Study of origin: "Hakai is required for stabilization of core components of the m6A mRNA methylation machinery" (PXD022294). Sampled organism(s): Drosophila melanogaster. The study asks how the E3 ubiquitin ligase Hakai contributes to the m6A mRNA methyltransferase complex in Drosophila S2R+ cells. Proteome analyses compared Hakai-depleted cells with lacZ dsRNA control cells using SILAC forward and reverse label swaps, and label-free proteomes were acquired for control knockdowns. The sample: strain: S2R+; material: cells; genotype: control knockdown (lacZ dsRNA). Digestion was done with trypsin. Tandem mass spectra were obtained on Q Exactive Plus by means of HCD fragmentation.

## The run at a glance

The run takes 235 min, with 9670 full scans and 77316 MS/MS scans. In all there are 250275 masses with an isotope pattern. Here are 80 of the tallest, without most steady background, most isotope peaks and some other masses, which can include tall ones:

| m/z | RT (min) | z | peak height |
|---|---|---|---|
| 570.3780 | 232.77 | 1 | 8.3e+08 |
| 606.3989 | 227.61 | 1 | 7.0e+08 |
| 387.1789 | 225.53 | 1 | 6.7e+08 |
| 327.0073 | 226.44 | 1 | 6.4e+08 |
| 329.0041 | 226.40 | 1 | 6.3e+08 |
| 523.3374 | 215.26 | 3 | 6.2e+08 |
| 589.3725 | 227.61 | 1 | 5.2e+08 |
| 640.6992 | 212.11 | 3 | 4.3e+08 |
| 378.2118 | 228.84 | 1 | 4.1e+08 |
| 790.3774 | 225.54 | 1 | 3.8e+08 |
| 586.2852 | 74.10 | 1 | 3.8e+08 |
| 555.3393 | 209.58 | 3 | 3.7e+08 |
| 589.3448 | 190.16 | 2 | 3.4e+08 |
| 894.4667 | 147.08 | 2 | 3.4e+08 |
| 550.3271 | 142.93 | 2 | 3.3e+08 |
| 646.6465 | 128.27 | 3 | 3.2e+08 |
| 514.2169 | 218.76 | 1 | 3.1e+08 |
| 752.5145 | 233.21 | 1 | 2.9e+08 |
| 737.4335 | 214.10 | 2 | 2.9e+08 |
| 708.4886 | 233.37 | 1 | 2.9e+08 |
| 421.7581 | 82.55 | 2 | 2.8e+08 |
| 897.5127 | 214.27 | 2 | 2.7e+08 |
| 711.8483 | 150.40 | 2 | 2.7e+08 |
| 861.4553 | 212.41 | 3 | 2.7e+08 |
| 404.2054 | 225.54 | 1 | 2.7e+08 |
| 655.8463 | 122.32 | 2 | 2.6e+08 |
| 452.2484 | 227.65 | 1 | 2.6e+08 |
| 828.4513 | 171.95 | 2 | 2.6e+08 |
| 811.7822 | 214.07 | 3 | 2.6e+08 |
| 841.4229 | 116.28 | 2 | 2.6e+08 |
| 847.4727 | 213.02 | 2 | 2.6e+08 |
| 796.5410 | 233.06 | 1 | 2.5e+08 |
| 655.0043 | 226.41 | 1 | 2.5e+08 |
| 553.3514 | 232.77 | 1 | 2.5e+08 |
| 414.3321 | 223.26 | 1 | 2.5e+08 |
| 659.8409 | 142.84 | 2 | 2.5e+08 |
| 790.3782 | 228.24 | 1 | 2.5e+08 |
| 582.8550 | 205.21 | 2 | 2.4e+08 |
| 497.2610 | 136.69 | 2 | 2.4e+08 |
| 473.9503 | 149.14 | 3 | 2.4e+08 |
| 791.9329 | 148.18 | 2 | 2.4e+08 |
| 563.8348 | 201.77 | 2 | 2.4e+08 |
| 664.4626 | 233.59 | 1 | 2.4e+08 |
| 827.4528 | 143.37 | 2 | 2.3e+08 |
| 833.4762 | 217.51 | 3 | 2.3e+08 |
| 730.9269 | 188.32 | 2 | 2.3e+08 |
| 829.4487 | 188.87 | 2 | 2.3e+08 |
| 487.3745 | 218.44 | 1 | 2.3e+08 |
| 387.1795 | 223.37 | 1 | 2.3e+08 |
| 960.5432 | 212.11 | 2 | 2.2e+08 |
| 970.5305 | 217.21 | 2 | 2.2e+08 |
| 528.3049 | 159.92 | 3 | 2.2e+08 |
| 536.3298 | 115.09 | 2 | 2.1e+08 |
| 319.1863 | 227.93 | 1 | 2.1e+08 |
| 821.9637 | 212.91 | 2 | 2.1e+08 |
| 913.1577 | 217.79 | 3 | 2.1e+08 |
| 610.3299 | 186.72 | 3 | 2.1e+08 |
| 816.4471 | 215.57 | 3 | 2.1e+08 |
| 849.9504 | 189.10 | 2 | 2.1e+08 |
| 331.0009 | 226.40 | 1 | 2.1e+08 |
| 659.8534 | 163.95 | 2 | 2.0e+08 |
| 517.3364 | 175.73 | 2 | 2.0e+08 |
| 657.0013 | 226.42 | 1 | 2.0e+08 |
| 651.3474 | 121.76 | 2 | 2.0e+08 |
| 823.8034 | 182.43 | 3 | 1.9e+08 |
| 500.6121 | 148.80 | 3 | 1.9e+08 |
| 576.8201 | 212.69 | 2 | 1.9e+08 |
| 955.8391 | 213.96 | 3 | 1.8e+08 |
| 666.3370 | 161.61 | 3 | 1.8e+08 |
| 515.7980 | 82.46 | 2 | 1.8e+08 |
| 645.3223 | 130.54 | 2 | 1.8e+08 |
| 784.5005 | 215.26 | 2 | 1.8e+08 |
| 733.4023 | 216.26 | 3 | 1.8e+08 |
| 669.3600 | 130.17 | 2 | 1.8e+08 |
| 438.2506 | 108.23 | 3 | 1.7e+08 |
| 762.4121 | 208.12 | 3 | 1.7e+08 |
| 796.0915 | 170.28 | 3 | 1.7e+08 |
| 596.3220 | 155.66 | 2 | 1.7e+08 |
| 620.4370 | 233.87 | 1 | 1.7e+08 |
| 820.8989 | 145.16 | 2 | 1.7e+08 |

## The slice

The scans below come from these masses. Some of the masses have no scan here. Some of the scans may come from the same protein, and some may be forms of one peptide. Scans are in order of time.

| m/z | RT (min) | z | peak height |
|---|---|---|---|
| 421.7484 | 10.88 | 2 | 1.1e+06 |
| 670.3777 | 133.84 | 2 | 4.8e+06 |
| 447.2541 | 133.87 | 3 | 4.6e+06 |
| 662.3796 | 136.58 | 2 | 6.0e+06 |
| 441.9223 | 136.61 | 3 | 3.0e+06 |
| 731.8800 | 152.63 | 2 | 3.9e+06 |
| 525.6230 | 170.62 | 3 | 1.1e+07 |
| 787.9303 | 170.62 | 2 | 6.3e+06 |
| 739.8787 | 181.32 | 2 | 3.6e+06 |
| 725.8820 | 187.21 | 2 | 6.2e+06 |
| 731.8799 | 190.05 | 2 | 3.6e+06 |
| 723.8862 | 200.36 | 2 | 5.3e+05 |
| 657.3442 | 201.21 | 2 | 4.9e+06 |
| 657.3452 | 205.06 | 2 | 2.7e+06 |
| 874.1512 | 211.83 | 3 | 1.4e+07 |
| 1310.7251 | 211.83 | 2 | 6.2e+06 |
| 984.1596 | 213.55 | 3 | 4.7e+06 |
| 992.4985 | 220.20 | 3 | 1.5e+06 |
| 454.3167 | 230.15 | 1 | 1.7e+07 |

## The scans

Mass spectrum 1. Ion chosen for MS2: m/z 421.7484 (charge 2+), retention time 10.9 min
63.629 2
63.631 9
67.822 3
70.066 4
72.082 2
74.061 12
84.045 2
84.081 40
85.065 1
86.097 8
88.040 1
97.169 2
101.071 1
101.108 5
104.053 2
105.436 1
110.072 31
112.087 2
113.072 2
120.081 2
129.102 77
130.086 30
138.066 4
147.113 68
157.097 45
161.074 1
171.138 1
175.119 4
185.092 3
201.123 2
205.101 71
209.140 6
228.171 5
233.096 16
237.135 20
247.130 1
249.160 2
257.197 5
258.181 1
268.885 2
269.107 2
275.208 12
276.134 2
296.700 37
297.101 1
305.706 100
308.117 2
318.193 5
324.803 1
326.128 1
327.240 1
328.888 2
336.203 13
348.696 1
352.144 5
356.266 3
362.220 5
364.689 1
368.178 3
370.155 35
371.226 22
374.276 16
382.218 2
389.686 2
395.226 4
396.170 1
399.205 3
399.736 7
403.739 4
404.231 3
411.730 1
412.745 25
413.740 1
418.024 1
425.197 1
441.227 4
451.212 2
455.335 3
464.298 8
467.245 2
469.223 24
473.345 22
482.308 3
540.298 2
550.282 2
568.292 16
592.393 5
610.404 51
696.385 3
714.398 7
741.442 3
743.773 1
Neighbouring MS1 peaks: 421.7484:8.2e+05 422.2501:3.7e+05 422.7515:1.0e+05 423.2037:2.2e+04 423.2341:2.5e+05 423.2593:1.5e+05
Fragment annotation:
147.113: y1 +K
275.208: y2 +K
374.276: y3 +V
473.345: y4 +V
610.404: y5 +H
305.706: y5 2+
741.442: y6 +M
371.226: y6 2+
233.096: b2 +TM
370.155: b3 +H
469.223: b4 +V
568.292: b5 +V
696.385: b6 +K
348.696: b6 2+
129.102: y1-H2O
130.086: y1-NH3
257.197: y2-H2O
258.181: y2-NH3
356.266: y3-H2O
455.335: y4-H2O
352.144: b3-H2O
451.212: b4-H2O
550.282: b5-H2O
74.061: a1
205.101: a2
441.227: a4
540.298: a5
412.745: p-H2O 2+
209.140: internal HV-CO
228.171: internal VK
237.135: internal HV
269.107: internal MH
327.240: internal VVK
336.203: internal HVV
368.178: internal MHV
464.298: internal HVVK
467.245: internal MHVV
72.082: immonium V
84.081: immonium K-NH3
101.108: immonium K
104.053: immonium M
110.072: immonium H
Sequences that fit:
#1 TMHVVKK, 0.99

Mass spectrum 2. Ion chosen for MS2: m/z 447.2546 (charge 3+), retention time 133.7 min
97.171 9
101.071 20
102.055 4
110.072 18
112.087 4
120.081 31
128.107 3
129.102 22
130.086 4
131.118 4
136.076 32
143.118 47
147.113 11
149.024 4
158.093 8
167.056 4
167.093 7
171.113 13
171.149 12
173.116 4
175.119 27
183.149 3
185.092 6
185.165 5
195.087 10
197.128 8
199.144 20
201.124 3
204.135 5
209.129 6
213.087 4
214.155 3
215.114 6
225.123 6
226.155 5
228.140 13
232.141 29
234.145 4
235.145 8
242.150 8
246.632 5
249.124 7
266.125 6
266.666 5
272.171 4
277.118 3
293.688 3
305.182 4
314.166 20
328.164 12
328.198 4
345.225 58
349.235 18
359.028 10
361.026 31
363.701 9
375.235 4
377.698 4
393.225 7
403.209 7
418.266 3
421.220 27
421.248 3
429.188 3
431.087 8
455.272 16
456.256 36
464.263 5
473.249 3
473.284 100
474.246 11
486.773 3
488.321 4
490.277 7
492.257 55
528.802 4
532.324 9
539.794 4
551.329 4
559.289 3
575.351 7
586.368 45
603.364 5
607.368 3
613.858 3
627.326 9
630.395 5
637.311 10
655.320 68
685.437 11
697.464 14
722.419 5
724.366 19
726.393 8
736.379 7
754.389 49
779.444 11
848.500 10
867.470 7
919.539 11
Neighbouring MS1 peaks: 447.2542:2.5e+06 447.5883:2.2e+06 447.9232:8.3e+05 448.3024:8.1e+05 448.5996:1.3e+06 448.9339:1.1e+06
Fragment annotation:
175.119: y1 +R
232.141: y2 +G
345.225: y3 +L
173.116: y3 2+
473.284: y4 +Q
586.368: y5 +I
293.688: y5 2+
685.437: y6 +V
848.500: y7 +Y
919.539: y8 +A
528.802: y9 2+ +H
613.858: y11 2+ +LG
421.220: b4
492.257: b5 +A
246.632: b5 2+
655.320: b6 +Y
328.164: b6 2+
754.389: b7 +V
377.698: b7 2+
867.470: b8 +I
158.093: y1-NH3
215.114: y2-NH3
328.198: y3-NH3
455.272: y4-H2O
456.256: y4-NH3
209.129: b2-H2O
403.209: b4-H2O
474.246: b5-H2O
637.311: b6-H2O
736.379: b7-H2O
199.144: a2
393.225: a4
464.263: a5
627.326: a6
726.393: a7
143.118: internal LG-CO
167.093: internal GH-CO
171.113: internal LG
195.087: internal GH
214.155: internal IQ-CO
242.150: internal IQ
266.125: internal GHA
429.188: internal GHAY
101.071: immonium Q
110.072: immonium H
112.087: immonium R-NH3
136.076: immonium Y
Sequences that fit:
#1 (+42.01)-ALGHAYVIQLGR, 0.85
#2 none of these, 0.15

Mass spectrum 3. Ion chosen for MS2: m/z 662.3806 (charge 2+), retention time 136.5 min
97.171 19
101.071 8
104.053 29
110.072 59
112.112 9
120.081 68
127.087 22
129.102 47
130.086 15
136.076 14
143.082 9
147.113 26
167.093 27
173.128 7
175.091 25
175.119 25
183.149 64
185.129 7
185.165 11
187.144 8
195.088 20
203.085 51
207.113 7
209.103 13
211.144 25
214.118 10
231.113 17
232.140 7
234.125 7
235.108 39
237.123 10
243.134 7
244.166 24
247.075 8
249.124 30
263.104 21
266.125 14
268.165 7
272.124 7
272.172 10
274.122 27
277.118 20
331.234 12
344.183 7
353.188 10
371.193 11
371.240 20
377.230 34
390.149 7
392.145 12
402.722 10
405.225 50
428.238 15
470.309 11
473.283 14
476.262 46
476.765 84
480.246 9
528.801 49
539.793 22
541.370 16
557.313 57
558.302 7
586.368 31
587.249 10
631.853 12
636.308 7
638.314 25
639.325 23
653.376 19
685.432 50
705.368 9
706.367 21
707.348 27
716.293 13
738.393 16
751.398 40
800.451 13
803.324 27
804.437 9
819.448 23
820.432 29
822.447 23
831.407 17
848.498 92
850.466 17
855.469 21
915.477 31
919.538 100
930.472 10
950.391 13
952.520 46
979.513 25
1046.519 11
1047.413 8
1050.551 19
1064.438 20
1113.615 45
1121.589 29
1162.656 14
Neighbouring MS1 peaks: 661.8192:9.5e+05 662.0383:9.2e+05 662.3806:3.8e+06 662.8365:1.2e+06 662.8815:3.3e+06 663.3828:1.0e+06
Against scan 2, this peptide measures about 16.00 Da lighter. The peaks in common include that scan's y1, y2, y4, y5, y6, y7, y8 and y9 2+. Shifted by that mass: that scan's b4 to 405.225, b5 to 476.262, b6 to 639.325, b7 to 738.393.
Fragment annotation:
175.119: y1 +R
232.140: y2 +G
473.283: y4 +QL
586.368: y5 +I
685.432: y6 +V
848.498: y7 +Y
919.538: y8 +A
528.801: y9 2+ +H
1113.615: y10 +G
557.313: y10 2+
211.144: b2 +(+26.02)-AL
268.165: b3 +G
405.225: b4 +H
476.262: b5 +A
639.325: b6 +Y
738.393: b7 +V
183.149: a2
377.230: a4
653.376: p-H2O 2+
266.125: internal GHA
101.071: immonium Q
110.072: immonium H
136.076: immonium Y
Sequences that fit:
#1 (+26.02)-ALGHAYVIQLGR, 0.85
#2 none of these, 0.15

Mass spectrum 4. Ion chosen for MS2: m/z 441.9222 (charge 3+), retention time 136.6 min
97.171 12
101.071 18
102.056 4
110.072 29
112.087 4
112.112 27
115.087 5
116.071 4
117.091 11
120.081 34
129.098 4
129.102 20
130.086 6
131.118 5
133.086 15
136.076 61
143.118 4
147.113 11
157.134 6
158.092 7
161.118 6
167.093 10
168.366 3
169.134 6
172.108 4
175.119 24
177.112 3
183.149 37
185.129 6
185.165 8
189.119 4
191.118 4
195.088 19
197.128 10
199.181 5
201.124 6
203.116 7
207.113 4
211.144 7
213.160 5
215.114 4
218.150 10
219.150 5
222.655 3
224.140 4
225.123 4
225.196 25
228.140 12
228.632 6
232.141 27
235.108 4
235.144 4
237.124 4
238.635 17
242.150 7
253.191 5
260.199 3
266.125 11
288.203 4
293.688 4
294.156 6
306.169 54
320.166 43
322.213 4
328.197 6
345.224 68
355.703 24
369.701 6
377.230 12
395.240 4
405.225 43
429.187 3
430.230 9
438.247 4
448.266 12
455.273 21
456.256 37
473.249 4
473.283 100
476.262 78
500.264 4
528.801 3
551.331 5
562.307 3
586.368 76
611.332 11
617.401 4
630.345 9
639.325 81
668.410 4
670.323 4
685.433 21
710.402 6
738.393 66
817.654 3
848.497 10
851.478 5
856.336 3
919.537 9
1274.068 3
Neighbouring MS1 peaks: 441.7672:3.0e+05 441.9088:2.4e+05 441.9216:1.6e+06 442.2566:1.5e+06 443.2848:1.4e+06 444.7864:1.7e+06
Same neutral mass as scan 3, at another charge and at about the same time. The peaks in common include scan 3's y1, y2, y4, y5, y6, y7, y8 and y9 2+.
Fragment annotation:
175.119: y1 +R
232.141: y2 +G
345.224: y3 +L
473.283: y4 +Q
586.368: y5 +I
293.688: y5 2+
685.433: y6 +V
848.497: y7 +Y
919.537: y8 +A
528.801: y9 2+ +H
211.144: b2 +(+26.02)-AL
405.225: b4 +GH
203.116: b4 2+
476.262: b5 +A
238.635: b5 2+
639.325: b6 +Y
320.166: b6 2+
738.393: b7 +V
369.701: b7 2+
851.478: b8 +I
158.092: y1-NH3
215.114: y2-NH3
328.197: y3-NH3
455.273: y4-H2O
456.256: y4-NH3
228.632: y4-NH3 2+
668.410: y6-NH3
183.149: a2
377.230: a4
448.266: a5
611.332: a6
710.402: a7
167.093: internal GH-CO
185.165: internal VI-CO
195.088: internal GH
207.113: internal AY-CO
213.160: internal VI
235.108: internal AY
242.150: internal IQ
266.125: internal GHA
429.187: internal GHAY
101.071: immonium Q
110.072: immonium H
112.087: immonium R-NH3
136.076: immonium Y
Sequences that fit:
#1 (+26.02)-ALGHAYVIQLGR, 0.85
#2 none of these, 0.15

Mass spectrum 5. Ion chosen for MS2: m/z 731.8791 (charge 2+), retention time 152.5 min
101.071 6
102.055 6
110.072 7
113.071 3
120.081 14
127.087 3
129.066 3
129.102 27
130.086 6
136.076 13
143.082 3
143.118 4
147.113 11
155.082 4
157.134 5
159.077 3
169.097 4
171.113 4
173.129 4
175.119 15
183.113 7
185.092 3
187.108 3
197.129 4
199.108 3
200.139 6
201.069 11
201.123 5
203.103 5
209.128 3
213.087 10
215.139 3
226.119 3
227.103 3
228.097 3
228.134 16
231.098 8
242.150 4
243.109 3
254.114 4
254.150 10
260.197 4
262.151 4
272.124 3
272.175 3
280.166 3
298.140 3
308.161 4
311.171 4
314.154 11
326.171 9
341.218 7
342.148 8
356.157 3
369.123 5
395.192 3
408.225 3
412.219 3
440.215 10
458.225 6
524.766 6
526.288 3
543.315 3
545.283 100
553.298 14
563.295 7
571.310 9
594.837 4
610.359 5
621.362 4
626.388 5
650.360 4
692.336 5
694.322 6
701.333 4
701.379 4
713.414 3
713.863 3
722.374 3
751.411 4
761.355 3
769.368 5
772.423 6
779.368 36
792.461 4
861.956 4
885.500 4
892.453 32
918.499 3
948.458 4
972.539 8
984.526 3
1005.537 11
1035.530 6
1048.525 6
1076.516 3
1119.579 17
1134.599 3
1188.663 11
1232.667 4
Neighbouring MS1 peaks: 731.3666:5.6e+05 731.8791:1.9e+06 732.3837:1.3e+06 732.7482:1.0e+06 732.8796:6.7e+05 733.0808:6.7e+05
Fragment annotation:
175.119: y1 +R
262.151: y2 +S
563.295: y4 +W(+15.99)V
692.336: y5 +E
779.368: y6 +S
892.453: y7 +I
1005.537: y8 +L
1119.579: y9 +N
1232.667: y10 +L
231.098: b2 +ET
458.225: b4 +LN
571.310: b5 +L
545.283: y4-H2O
761.355: y6-H2O
213.087: b2-H2O
326.171: b3-H2O
440.215: b4-H2O
553.298: b5-H2O
102.055: a1
203.103: a2
543.315: a5
169.097: internal VS-H2O
173.129: internal IS-CO
183.113: internal IS-H2O
187.108: internal VS
197.129: internal TL-H2O
200.139: internal LN-CO
201.123: internal IS
215.139: internal TL
228.134: internal LN
341.218: internal LNL
Sequences that fit:
#1 ETLNLISEW(+15.99)VSR, 0.75
#2 none of these, 0.25

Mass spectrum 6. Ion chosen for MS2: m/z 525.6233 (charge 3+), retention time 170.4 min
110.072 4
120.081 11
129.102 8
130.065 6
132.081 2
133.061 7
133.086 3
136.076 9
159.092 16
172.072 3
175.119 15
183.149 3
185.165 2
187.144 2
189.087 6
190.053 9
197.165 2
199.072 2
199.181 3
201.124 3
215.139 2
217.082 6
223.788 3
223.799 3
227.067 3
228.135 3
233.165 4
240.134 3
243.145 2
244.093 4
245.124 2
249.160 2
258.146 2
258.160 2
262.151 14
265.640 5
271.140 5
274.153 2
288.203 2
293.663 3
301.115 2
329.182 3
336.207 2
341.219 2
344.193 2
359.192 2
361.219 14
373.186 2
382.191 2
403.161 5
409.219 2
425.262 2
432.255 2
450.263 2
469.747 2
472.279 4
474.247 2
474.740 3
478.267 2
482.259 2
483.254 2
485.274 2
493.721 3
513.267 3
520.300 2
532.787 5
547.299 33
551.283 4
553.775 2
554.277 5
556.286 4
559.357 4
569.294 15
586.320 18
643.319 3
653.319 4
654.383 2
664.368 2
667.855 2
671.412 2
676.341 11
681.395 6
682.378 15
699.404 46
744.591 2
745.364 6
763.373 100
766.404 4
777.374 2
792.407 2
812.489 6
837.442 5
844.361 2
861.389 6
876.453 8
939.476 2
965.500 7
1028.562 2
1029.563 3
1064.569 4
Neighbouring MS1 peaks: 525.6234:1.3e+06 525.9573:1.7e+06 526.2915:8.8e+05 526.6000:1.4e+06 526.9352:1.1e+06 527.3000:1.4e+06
Fragment annotation:
175.119: y1 +R
262.151: y2 +S
361.219: y3 +V
547.299: y4 +W
274.153: y4 2+
676.341: y5 +E
763.373: y6 +S
382.191: y6 2+
876.453: y7 +I
258.146: b2 +KE
359.192: b3 +T
472.279: b4 +L
586.320: b5 +N
293.663: b5 2+
699.404: b6 +L
812.489: b7 +I
450.263: b8 2+ +S
1028.562: b9 +E
245.124: y2-NH3
344.193: y3-NH3
265.640: y4-NH3 2+
745.364: y6-H2O
373.186: y6-H2O 2+
240.134: b2-H2O
569.294: b5-NH3
681.395: b6-H2O
682.378: b6-NH3
671.412: a6
187.144: internal TL-CO
189.087: internal SE-CO
199.072: internal SE-H2O
201.124: internal IS
215.139: internal TL
217.082: internal SE
228.135: internal LN
329.182: internal TLN
341.219: internal LNL
403.161: internal SEW
159.092: immonium W
1029.563: b9 13C
Sequences that fit:
#1 KETLNLISEWVSR, 0.99

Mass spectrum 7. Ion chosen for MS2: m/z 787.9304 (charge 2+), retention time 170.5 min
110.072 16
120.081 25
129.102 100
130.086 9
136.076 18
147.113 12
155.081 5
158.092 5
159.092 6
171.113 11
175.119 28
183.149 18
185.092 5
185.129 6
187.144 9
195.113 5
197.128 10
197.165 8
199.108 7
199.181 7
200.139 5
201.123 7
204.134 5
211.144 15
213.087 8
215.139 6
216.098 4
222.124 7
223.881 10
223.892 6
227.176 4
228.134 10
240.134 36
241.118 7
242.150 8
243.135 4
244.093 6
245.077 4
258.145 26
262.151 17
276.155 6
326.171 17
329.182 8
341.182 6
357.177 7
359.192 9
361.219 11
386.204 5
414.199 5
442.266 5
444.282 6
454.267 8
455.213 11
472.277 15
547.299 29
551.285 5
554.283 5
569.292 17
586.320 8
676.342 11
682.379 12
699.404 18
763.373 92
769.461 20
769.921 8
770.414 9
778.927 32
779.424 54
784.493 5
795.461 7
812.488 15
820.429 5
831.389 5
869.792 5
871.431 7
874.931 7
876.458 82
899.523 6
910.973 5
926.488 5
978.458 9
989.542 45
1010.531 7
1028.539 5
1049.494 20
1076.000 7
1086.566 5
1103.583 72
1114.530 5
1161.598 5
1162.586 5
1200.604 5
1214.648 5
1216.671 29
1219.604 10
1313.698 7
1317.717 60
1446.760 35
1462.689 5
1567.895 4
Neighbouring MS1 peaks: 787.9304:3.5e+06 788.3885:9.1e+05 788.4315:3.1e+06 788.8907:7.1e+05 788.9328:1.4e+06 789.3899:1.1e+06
The same neutral mass as scan 6, in a different charge state and at about the same time. Shared peaks include that scan's b7, y1, y2, y3, y4, y5, y6 and y7.
Fragment annotation:
175.119: y1 +R
262.151: y2 +S
361.219: y3 +V
547.299: y4 +W
676.342: y5 +E
763.373: y6 +S
876.458: y7 +I
989.542: y8 +L
1103.583: y9 +N
1216.671: y10 +L
1317.717: y11 +T
1446.760: y12 +E
258.145: b2 +KE
359.192: b3 +T
472.277: b4 +L
586.320: b5 +N
699.404: b6 +L
812.488: b7 +I
899.523: b8 +S
1214.648: b10 +EW
158.092: y1-NH3
1086.566: y9-NH3
240.134: b2-H2O
241.118: b2-NH3
341.182: b3-H2O
454.267: b4-H2O
569.292: b5-NH3
682.379: b6-NH3
795.461: b7-NH3
444.282: a4
784.493: a7
778.927: p-H2O 2+
779.424: p-NH3 2+
187.144: internal TL-CO
197.128: internal TL-H2O
199.181: internal LI-CO
200.139: internal LN-CO
201.123: internal IS
215.139: internal TL
227.176: internal LI
228.134: internal LN
329.182: internal TLN
442.266: internal TLNL
159.092: immonium W
Sequences that fit:
#1 KETLNLISEWVSR, 0.99

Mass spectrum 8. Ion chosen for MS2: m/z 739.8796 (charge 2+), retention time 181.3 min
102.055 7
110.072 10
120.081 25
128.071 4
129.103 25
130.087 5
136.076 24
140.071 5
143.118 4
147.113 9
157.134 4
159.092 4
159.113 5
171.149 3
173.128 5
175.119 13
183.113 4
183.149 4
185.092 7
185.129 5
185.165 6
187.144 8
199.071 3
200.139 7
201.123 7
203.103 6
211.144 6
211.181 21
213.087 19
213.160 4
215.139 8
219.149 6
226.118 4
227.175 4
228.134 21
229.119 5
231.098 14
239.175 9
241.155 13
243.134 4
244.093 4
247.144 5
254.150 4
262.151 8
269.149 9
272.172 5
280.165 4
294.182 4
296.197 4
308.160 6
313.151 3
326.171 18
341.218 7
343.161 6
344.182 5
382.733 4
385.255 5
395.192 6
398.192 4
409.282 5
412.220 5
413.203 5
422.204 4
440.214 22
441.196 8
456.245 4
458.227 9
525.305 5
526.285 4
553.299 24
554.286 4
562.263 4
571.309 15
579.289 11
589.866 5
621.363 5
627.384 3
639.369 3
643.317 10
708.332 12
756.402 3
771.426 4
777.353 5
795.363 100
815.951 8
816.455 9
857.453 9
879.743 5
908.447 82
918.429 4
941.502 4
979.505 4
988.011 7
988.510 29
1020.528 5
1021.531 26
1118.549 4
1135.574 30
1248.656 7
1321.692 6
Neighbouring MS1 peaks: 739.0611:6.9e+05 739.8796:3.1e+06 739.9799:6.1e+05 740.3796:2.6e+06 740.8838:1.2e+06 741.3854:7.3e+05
Fragment annotation:
175.119: y1 +R
262.151: y2 +S
579.289: y4 +W(+31.99)V
708.332: y5 +E
795.363: y6 +S
908.447: y7 +I
1021.531: y8 +L
1135.574: y9 +N
1248.656: y10 +L
231.098: b2 +ET
344.182: b3 +L
458.227: b4 +N
571.309: b5 +L
771.426: b7 +IS
562.263: y4-NH3
777.353: y6-H2O
213.087: b2-H2O
326.171: b3-H2O
440.214: b4-H2O
441.196: b4-NH3
553.299: b5-H2O
554.286: b5-NH3
102.055: a1
203.103: a2
173.128: internal IS-CO
183.113: internal IS-H2O
187.144: internal TL-CO
200.139: internal LN-CO
201.123: internal IS
215.139: internal TL
227.175: internal LI
228.134: internal LN
341.218: internal LNL
159.092: immonium W
Sequences that fit:
#1 ETLNLISEW(+31.99)VSR, 0.70
#2 none of these, 0.30

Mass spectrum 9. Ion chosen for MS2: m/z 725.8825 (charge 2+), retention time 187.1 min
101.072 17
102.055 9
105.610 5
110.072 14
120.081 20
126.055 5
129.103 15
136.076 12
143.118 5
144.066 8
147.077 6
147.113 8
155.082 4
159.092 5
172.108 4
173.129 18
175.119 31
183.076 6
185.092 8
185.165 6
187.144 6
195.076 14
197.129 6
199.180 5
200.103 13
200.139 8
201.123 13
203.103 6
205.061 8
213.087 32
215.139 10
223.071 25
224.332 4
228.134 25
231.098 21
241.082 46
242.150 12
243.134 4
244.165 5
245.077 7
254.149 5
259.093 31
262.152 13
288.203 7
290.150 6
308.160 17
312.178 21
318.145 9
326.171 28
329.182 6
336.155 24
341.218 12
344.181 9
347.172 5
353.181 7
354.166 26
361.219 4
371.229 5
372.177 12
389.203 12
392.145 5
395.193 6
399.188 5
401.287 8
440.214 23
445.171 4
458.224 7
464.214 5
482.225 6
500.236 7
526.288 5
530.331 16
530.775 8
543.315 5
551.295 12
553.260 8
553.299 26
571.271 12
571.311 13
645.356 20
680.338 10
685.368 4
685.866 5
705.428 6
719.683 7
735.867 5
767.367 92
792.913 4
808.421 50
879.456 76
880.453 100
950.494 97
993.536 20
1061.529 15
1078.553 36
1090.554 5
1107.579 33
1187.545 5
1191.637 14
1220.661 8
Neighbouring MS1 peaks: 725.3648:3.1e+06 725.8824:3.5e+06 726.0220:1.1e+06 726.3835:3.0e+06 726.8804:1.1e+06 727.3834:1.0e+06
Relative to scan 7, this peptide measures about 124.10 Da lighter. Shared peaks include that scan's y1, y2 and y3.
Fragment annotation:
175.119: y1 +R
262.152: y2 +S
361.219: y3 +V
551.295: y4 +W(+3.99)
680.338: y5 +E
767.367: y6 +S
880.453: y7 +I
993.536: y8 +L
1107.579: y9 +N
1220.661: y10 +L
231.098: b2 +ET
344.181: b3 +L
458.224: b4 +N
571.311: b5 +L
213.087: b2-H2O
326.171: b3-H2O
440.214: b4-H2O
553.299: b5-H2O
102.055: a1
203.103: a2
543.315: a5
329.182: internal TLN
341.218: internal LNL
159.092: immonium W
Sequences that fit:
#1 ETLNLISEW(+3.99)VSR, 0.90

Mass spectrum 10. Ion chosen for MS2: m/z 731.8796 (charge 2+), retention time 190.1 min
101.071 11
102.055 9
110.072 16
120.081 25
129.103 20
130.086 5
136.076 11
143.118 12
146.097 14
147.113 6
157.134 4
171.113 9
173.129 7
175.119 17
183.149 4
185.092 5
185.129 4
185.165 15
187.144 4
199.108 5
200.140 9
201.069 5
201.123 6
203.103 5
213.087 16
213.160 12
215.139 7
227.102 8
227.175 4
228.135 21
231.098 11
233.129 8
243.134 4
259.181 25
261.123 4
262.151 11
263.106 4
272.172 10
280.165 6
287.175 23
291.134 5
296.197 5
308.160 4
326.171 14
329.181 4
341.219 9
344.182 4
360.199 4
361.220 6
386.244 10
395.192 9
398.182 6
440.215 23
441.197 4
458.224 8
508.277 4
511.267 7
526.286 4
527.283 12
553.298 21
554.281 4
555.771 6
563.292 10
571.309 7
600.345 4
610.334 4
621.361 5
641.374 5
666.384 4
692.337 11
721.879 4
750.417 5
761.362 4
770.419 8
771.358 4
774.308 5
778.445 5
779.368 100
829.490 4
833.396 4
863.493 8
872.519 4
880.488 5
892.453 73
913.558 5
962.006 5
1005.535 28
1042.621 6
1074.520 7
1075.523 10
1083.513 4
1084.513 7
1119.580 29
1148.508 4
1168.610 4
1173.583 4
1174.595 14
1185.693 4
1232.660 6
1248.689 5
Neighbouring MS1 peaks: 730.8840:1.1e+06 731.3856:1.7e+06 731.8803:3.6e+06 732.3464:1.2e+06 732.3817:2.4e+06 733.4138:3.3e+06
Against scan 9, the neutral mass is about 11.99 Da heavier. Shared peaks include that scan's b2, b3, b4, b5, y1, y2 and y3. Moved by the same mass: scan 9's y4 to 563.292, y5 to 692.337, y6 to 779.368, y7 to 892.453, y8 to 1005.535.
Fragment annotation:
175.119: y1 +R
262.151: y2 +S
361.220: y3 +V
563.292: y4 +W(+15.99)
692.337: y5 +E
779.368: y6 +S
892.453: y7 +I
1005.535: y8 +L
1119.580: y9 +N
1232.660: y10 +L
231.098: b2 +ET
344.182: b3 +L
458.224: b4 +N
571.309: b5 +L
761.362: y6-H2O
213.087: b2-H2O
326.171: b3-H2O
440.215: b4-H2O
441.197: b4-NH3
553.298: b5-H2O
554.281: b5-NH3
666.384: b6-H2O
102.055: a1
203.103: a2
173.129: internal IS-CO
187.144: internal TL-CO
200.140: internal LN-CO
201.123: internal IS
215.139: internal TL
227.175: internal LI
228.135: internal LN
329.181: internal TLN
341.219: internal LNL
Sequences that fit:
#1 ETLNLISEW(+15.99)VSR, 0.90

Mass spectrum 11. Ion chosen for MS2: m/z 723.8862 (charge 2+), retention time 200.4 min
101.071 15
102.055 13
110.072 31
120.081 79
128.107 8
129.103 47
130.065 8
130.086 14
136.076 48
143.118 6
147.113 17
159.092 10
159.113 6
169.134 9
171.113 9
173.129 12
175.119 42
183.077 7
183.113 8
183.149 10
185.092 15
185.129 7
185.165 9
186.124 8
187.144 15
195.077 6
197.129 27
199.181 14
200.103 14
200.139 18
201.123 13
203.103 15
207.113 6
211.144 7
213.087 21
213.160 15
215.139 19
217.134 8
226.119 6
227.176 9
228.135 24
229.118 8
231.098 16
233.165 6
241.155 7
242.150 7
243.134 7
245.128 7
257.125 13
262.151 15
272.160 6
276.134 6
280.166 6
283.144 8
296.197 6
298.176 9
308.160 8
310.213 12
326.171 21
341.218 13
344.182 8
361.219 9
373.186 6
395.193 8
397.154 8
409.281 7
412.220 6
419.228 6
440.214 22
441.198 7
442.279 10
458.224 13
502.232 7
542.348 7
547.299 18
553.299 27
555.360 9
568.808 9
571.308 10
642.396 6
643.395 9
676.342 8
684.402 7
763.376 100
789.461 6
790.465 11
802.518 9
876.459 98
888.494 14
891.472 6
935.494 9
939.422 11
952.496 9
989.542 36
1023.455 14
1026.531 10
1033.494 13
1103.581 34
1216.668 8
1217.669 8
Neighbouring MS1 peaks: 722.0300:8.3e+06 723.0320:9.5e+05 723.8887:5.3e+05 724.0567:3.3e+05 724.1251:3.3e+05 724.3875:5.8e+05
Relative to scan 9, the neutral mass is about 3.99 Da lighter. Recurring here: that scan's b2, b3, b4, b5, y1, y2 and y3. Shifted by that mass: scan 9's y4 to 547.299, y5 to 676.342, y6 to 763.376, y7 to 876.459, y8 to 989.542.
Fragment annotation:
175.119: y1 +R
262.151: y2 +S
361.219: y3 +V
547.299: y4 +W
676.342: y5 +E
763.376: y6 +S
876.459: y7 +I
989.542: y8 +L
1103.581: y9 +N
1216.668: y10 +L
231.098: b2 +ET
344.182: b3 +L
458.224: b4 +N
571.308: b5 +L
373.186: y6-H2O 2+
213.087: b2-H2O
326.171: b3-H2O
440.214: b4-H2O
441.198: b4-NH3
553.299: b5-H2O
102.055: a1
203.103: a2
341.218: internal LNL
502.232: internal SEWV
159.092: immonium W
1217.669: y10 13C
Sequences that fit:
#1 ETLNLISEWVSR, 0.99

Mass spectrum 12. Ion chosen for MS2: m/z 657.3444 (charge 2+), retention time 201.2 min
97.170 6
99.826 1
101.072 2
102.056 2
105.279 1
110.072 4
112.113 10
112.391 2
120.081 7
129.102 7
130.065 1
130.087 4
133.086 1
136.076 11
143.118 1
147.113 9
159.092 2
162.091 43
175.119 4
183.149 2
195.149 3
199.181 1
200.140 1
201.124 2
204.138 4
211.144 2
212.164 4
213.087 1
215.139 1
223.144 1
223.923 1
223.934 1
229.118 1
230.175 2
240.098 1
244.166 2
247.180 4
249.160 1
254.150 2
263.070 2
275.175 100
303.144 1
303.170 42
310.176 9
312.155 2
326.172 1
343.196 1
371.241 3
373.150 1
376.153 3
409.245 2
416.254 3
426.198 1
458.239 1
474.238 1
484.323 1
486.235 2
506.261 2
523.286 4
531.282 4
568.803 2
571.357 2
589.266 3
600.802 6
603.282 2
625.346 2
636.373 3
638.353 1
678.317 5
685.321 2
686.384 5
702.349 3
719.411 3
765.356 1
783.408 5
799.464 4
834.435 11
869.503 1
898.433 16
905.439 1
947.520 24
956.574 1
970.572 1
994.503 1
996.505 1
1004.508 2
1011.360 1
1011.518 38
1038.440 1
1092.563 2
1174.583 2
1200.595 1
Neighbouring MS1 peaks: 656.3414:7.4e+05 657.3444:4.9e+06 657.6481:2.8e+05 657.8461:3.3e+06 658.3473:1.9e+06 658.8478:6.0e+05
Fragment annotation:
147.113: y1 +K
310.176: y2 +Y
409.245: y3 +V
523.286: y4 +N
636.373: y5 +L
783.408: y6 +M(+15.99)
898.433: y7 +D
1011.518: y8 +L
506.261: y8 2+
1174.583: y9 +Y
303.170: b2 +(+26.02)-IY
416.254: b3 +L
531.282: b4 +D
678.317: b5 +M(+15.99)
905.439: b7 +LN
1004.508: b8 +V
129.102: y1-H2O
130.087: y1-NH3
719.411: y6-CH4SO
834.435: y7-CH4SO
947.520: y8-CH4SO
112.113: a1
275.175: a2
625.346: p-CH4SO 2+
201.124: internal LD-CO
229.118: internal LD
263.070: internal DM(+15.99)
376.153: internal LDM(+15.99)
474.238: internal M(+15.99)LNV
136.076: immonium Y
Sequences that fit:
#1 (+26.02)-IYLDM(+15.99)LNVYK, 0.65
#2 none of these, 0.35

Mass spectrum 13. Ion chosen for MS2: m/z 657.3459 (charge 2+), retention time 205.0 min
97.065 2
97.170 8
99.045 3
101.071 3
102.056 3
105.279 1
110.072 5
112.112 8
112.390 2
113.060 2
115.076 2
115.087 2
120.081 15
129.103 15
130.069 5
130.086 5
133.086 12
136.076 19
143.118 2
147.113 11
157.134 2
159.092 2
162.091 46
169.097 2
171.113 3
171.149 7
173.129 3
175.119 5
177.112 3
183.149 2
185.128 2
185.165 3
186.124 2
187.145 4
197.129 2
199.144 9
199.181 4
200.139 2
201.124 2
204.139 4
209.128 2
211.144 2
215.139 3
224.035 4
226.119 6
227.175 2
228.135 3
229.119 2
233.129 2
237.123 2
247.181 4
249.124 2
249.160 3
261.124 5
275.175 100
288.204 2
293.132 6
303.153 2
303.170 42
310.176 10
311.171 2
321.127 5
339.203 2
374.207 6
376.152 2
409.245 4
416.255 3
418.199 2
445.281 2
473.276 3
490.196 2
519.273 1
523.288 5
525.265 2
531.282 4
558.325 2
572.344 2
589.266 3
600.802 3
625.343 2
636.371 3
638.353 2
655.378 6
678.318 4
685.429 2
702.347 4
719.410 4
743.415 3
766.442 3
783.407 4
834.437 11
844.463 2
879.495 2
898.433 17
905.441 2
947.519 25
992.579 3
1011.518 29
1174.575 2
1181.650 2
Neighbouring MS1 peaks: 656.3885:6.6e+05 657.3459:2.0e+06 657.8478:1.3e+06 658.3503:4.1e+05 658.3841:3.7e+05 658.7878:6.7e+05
Fragment annotation:
147.113: y1 +K
310.176: y2 +Y
409.245: y3 +V
523.288: y4 +N
636.371: y5 +L
783.407: y6 +M(+15.99)
898.433: y7 +D
1011.518: y8 +L
1174.575: y9 +Y
303.170: b2 +(+26.02)-IY
416.255: b3 +L
531.282: b4 +D
678.318: b5 +M(+15.99)
905.441: b7 +LN
129.103: y1-H2O
130.086: y1-NH3
719.410: y6-CH4SO
834.437: y7-CH4SO
947.519: y8-CH4SO
112.112: a1
275.175: a2
625.343: p-CH4SO 2+
200.139: internal LN-CO
201.124: internal LD-CO
228.135: internal LN
229.119: internal LD
376.152: internal LDM(+15.99)
490.196: internal DM(+15.99)LN
136.076: immonium Y
Sequences that fit:
#1 (+26.02)-IYLDM(+15.99)LNVYK, 0.85
#2 none of these, 0.15

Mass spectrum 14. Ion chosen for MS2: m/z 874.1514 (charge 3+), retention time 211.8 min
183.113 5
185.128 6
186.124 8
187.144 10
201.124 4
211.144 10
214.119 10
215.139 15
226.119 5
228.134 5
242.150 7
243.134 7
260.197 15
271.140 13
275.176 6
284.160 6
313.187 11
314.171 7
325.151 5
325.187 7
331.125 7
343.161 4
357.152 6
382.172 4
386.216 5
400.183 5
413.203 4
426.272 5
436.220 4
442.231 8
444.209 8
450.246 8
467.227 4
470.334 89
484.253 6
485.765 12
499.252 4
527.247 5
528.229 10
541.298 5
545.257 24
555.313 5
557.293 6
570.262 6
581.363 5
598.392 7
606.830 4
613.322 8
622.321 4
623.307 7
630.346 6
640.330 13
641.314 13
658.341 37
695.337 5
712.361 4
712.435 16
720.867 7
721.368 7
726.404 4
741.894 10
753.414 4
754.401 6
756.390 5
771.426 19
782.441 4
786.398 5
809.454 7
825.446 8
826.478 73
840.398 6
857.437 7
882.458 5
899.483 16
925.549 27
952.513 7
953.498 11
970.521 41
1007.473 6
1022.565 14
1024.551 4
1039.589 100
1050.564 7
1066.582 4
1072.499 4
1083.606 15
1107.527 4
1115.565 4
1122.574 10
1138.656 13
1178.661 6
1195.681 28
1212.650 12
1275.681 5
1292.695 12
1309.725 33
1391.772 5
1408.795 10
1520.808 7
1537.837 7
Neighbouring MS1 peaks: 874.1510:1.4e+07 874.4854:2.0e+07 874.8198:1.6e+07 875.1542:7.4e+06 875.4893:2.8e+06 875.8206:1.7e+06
Fragment annotation:
260.197: y2 +IK
187.144: y3 2+ +L
470.334: y4 +P
598.392: y5 +Q
712.435: y6 +N
826.478: y7 +N
925.549: y8 +V
1039.589: y9 +N
1138.656: y10 +V
1195.681: y11 +G
1309.725: y12 +N
1408.795: y13 +V
1537.837: y14 +E
215.139: b2 +IT
545.257: b5 +SEN
658.341: b6 +I
771.426: b7 +I
899.483: b8 +Q
970.521: b9 +A
1083.606: b10 +I
1212.650: b11 +E
581.363: y5-NH3
809.454: y7-NH3
1022.565: y9-NH3
1178.661: y11-NH3
1292.695: y12-NH3
1391.772: y13-NH3
1520.808: y14-NH3
284.160: b3-H2O
413.203: b4-H2O
527.247: b5-H2O
528.229: b5-NH3
640.330: b6-H2O
641.314: b6-NH3
753.414: b7-H2O
754.401: b7-NH3
882.458: b8-NH3
952.513: b9-H2O
953.498: b9-NH3
1066.582: b10-NH3
630.346: a6
185.128: internal AI
186.124: internal VN-CO
211.144: internal PL
214.119: internal VN
226.119: internal QP
228.134: internal NI
242.150: internal IQ
243.134: internal IE
271.140: internal VNG
313.187: internal IQA
314.171: internal AIE
325.151: internal EVN-H2O
331.125: internal SEN
343.161: internal EVN
357.152: internal NNQ
400.183: internal EVNG
426.272: internal IIQA
442.231: internal QAIE
444.209: internal SENI
Sequences that fit:
#1 ITSENIIQAIEVNGVNVNNQPLIK, 0.99

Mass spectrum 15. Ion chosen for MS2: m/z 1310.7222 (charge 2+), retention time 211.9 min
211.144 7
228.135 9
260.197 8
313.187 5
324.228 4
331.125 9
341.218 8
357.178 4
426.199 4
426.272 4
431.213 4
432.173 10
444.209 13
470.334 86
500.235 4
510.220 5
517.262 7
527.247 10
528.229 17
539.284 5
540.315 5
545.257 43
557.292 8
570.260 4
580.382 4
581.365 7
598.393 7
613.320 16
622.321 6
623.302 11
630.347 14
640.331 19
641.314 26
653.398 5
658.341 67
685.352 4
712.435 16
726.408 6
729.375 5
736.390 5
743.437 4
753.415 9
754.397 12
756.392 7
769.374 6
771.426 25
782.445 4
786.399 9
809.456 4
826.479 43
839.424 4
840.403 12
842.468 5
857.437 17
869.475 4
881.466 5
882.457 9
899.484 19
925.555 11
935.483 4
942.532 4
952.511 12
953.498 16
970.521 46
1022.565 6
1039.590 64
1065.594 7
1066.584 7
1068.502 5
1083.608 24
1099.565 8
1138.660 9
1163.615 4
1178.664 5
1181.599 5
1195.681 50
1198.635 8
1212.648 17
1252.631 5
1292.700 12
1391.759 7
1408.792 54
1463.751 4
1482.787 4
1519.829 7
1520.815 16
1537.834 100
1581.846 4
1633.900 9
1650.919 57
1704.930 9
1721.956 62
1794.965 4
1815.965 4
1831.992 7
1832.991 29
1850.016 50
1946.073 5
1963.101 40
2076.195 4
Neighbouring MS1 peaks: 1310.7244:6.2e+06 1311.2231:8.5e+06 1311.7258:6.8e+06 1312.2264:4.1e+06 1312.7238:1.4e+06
The same neutral mass as scan 14, at another charge and at about the same time. Shared peaks include scan 14's y6, y7, y8, y9, y10, y11, y13 and y14.
Fragment annotation:
260.197: y2 +IK
470.334: y4 +PL
598.393: y5 +Q
712.435: y6 +N
826.479: y7 +N
925.555: y8 +V
1039.590: y9 +N
1138.660: y10 +V
1195.681: y11 +G
1408.792: y13 +VN
1537.834: y14 +E
1650.919: y15 +I
1721.956: y16 +A
1850.016: y17 +Q
1963.101: y18 +I
2076.195: y19 +I
431.213: b4
545.257: b5 +N
658.341: b6 +I
771.426: b7 +I
899.484: b8 +Q
970.521: b9 +A
1083.608: b10 +I
1212.648: b11 +E
1482.787: b14 +VNG
1581.846: b15 +V
1794.965: b17 +NV
581.365: y5-NH3
809.456: y7-NH3
1022.565: y9-NH3
1178.664: y11-NH3
1292.700: y12-NH3
1391.759: y13-NH3
1519.829: y14-H2O
1520.815: y14-NH3
1633.900: y15-NH3
1704.930: y16-NH3
1831.992: y17-H2O
1832.991: y17-NH3
1946.073: y18-NH3
527.247: b5-H2O
528.229: b5-NH3
640.331: b6-H2O
641.314: b6-NH3
753.415: b7-H2O
754.397: b7-NH3
881.466: b8-H2O
882.457: b8-NH3
952.511: b9-H2O
953.498: b9-NH3
1065.594: b10-H2O
1066.584: b10-NH3
517.262: a5
630.347: a6
942.532: a9
211.144: internal PL
228.135: internal NI
313.187: internal IQA
324.228: internal PLI
331.125: internal SEN
341.218: internal NII
357.178: internal ENI
426.272: internal IIQA
432.173: internal TSEN
444.209: internal SENI
Sequences that fit:
#1 ITSENIIQAIEVNGVNVNNQPLIK, 0.99

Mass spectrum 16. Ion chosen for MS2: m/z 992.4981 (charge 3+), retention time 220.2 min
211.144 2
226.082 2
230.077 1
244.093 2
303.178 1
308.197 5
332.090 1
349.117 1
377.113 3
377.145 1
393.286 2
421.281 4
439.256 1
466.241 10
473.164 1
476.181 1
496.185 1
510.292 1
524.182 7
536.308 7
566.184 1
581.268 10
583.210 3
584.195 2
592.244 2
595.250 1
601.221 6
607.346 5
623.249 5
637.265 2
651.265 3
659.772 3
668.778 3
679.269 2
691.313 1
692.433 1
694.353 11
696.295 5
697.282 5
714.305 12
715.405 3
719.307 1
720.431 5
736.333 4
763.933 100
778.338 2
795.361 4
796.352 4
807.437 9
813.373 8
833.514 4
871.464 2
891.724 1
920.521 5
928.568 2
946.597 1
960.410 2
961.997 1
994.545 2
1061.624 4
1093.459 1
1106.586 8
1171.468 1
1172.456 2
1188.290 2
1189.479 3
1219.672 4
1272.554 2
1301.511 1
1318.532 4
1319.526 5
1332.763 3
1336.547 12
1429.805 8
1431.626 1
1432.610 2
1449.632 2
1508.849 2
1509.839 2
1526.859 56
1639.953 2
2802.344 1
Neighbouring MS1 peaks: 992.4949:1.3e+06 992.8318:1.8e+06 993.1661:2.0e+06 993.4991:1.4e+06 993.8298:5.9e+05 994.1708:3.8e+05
Fragment annotation:
303.178: y2 +QR
466.241: y3 +Y
581.268: y4 +D
694.353: y5 +L
807.437: y6 +L
920.521: y7 +I
1106.586: y9 +DA
1219.672: y10 +L
1332.763: y11 +L
1429.805: y12 +P
715.405: y12 2+
1526.859: y13 +P
763.933: y13 2+
1639.953: y14 +I
244.093: b2 +(+42.01)-SN
473.164: b4 +DN
601.221: b5 +Q
714.305: b6 +L
813.373: b7 +V
960.410: b8 +M(+15.99)
1189.479: b10 +DN
1336.547: b11 +F
1449.632: b12 +I
1508.849: y13-H2O
1509.839: y13-NH3
226.082: b2-H2O
583.210: b5-H2O
584.195: b5-NH3
696.295: b6-H2O
697.282: b6-NH3
795.361: b7-H2O
796.352: b7-NH3
1171.468: b10-H2O
1172.456: b10-NH3
1272.554: b11-CH4SO
1318.532: b11-H2O
1319.526: b11-NH3
1431.626: b12-H2O
1432.610: b12-NH3
211.144: internal IP
230.077: internal ND
308.197: internal IPP
377.113: internal M(+15.99)DN
377.145: internal DNF
421.281: internal IPPL
439.256: internal PLLD
476.181: internal VM(+15.99)DN
510.292: internal PLLDA
524.182: internal M(+15.99)DNF
536.308: internal PPLLD
607.346: internal PPLLDA
Sequences that fit:
#1 (+42.01)-SNDNQLVM(+15.99)DNFIPPLLDAILLDYQR, 0.30
#2 none of these, 0.70

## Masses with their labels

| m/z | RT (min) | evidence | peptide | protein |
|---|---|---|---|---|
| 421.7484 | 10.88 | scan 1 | TMHVVKK | emb |
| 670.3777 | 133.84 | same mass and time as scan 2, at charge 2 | (+42.01)-ALGHAYVIQLGR | emb |
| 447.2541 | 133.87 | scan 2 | (+42.01)-ALGHAYVIQLGR | emb |
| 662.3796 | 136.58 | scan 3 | (+26.02)-ALGHAYVIQLGR | emb |
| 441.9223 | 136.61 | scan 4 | (+26.02)-ALGHAYVIQLGR | emb |
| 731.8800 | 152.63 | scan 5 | ETLNLISEW(+15.99)VSR (uncertain) | emb, if the peptide is right |
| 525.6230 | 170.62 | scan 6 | KETLNLISEWVSR | emb |
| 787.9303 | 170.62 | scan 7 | KETLNLISEWVSR | emb |
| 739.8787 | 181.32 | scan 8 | ETLNLISEW(+31.99)VSR (uncertain) | emb, if the peptide is right |
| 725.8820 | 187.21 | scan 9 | ETLNLISEW(+3.99)VSR | emb |
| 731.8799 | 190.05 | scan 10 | ETLNLISEW(+15.99)VSR | emb |
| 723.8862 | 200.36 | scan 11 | ETLNLISEWVSR | emb |
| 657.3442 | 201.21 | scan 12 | (+26.02)-IYLDM(+15.99)LNVYK (uncertain) | emb, if the peptide is right |
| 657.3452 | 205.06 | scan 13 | (+26.02)-IYLDM(+15.99)LNVYK | emb |
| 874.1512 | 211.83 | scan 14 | ITSENIIQAIEVNGVNVNNQPLIK | emb |
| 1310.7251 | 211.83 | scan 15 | ITSENIIQAIEVNGVNVNNQPLIK | emb |
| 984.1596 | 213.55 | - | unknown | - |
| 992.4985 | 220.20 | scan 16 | (+42.01)-SNDNQLVM(+15.99)DNFIPPLLDAILLDYQR (only a guess) | emb, if the peptide is right |
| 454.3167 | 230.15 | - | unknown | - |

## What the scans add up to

- Scans 1, 2, 3, 4, 6, 7, 9, 10, 11, 13, 14 and 15: 6 peptides of Exportin-1 (emb, Q9TVM2). These scans cover residues 693-757 of its 1063 residues. Scans 5, 8, 12 and 16 may belong here too.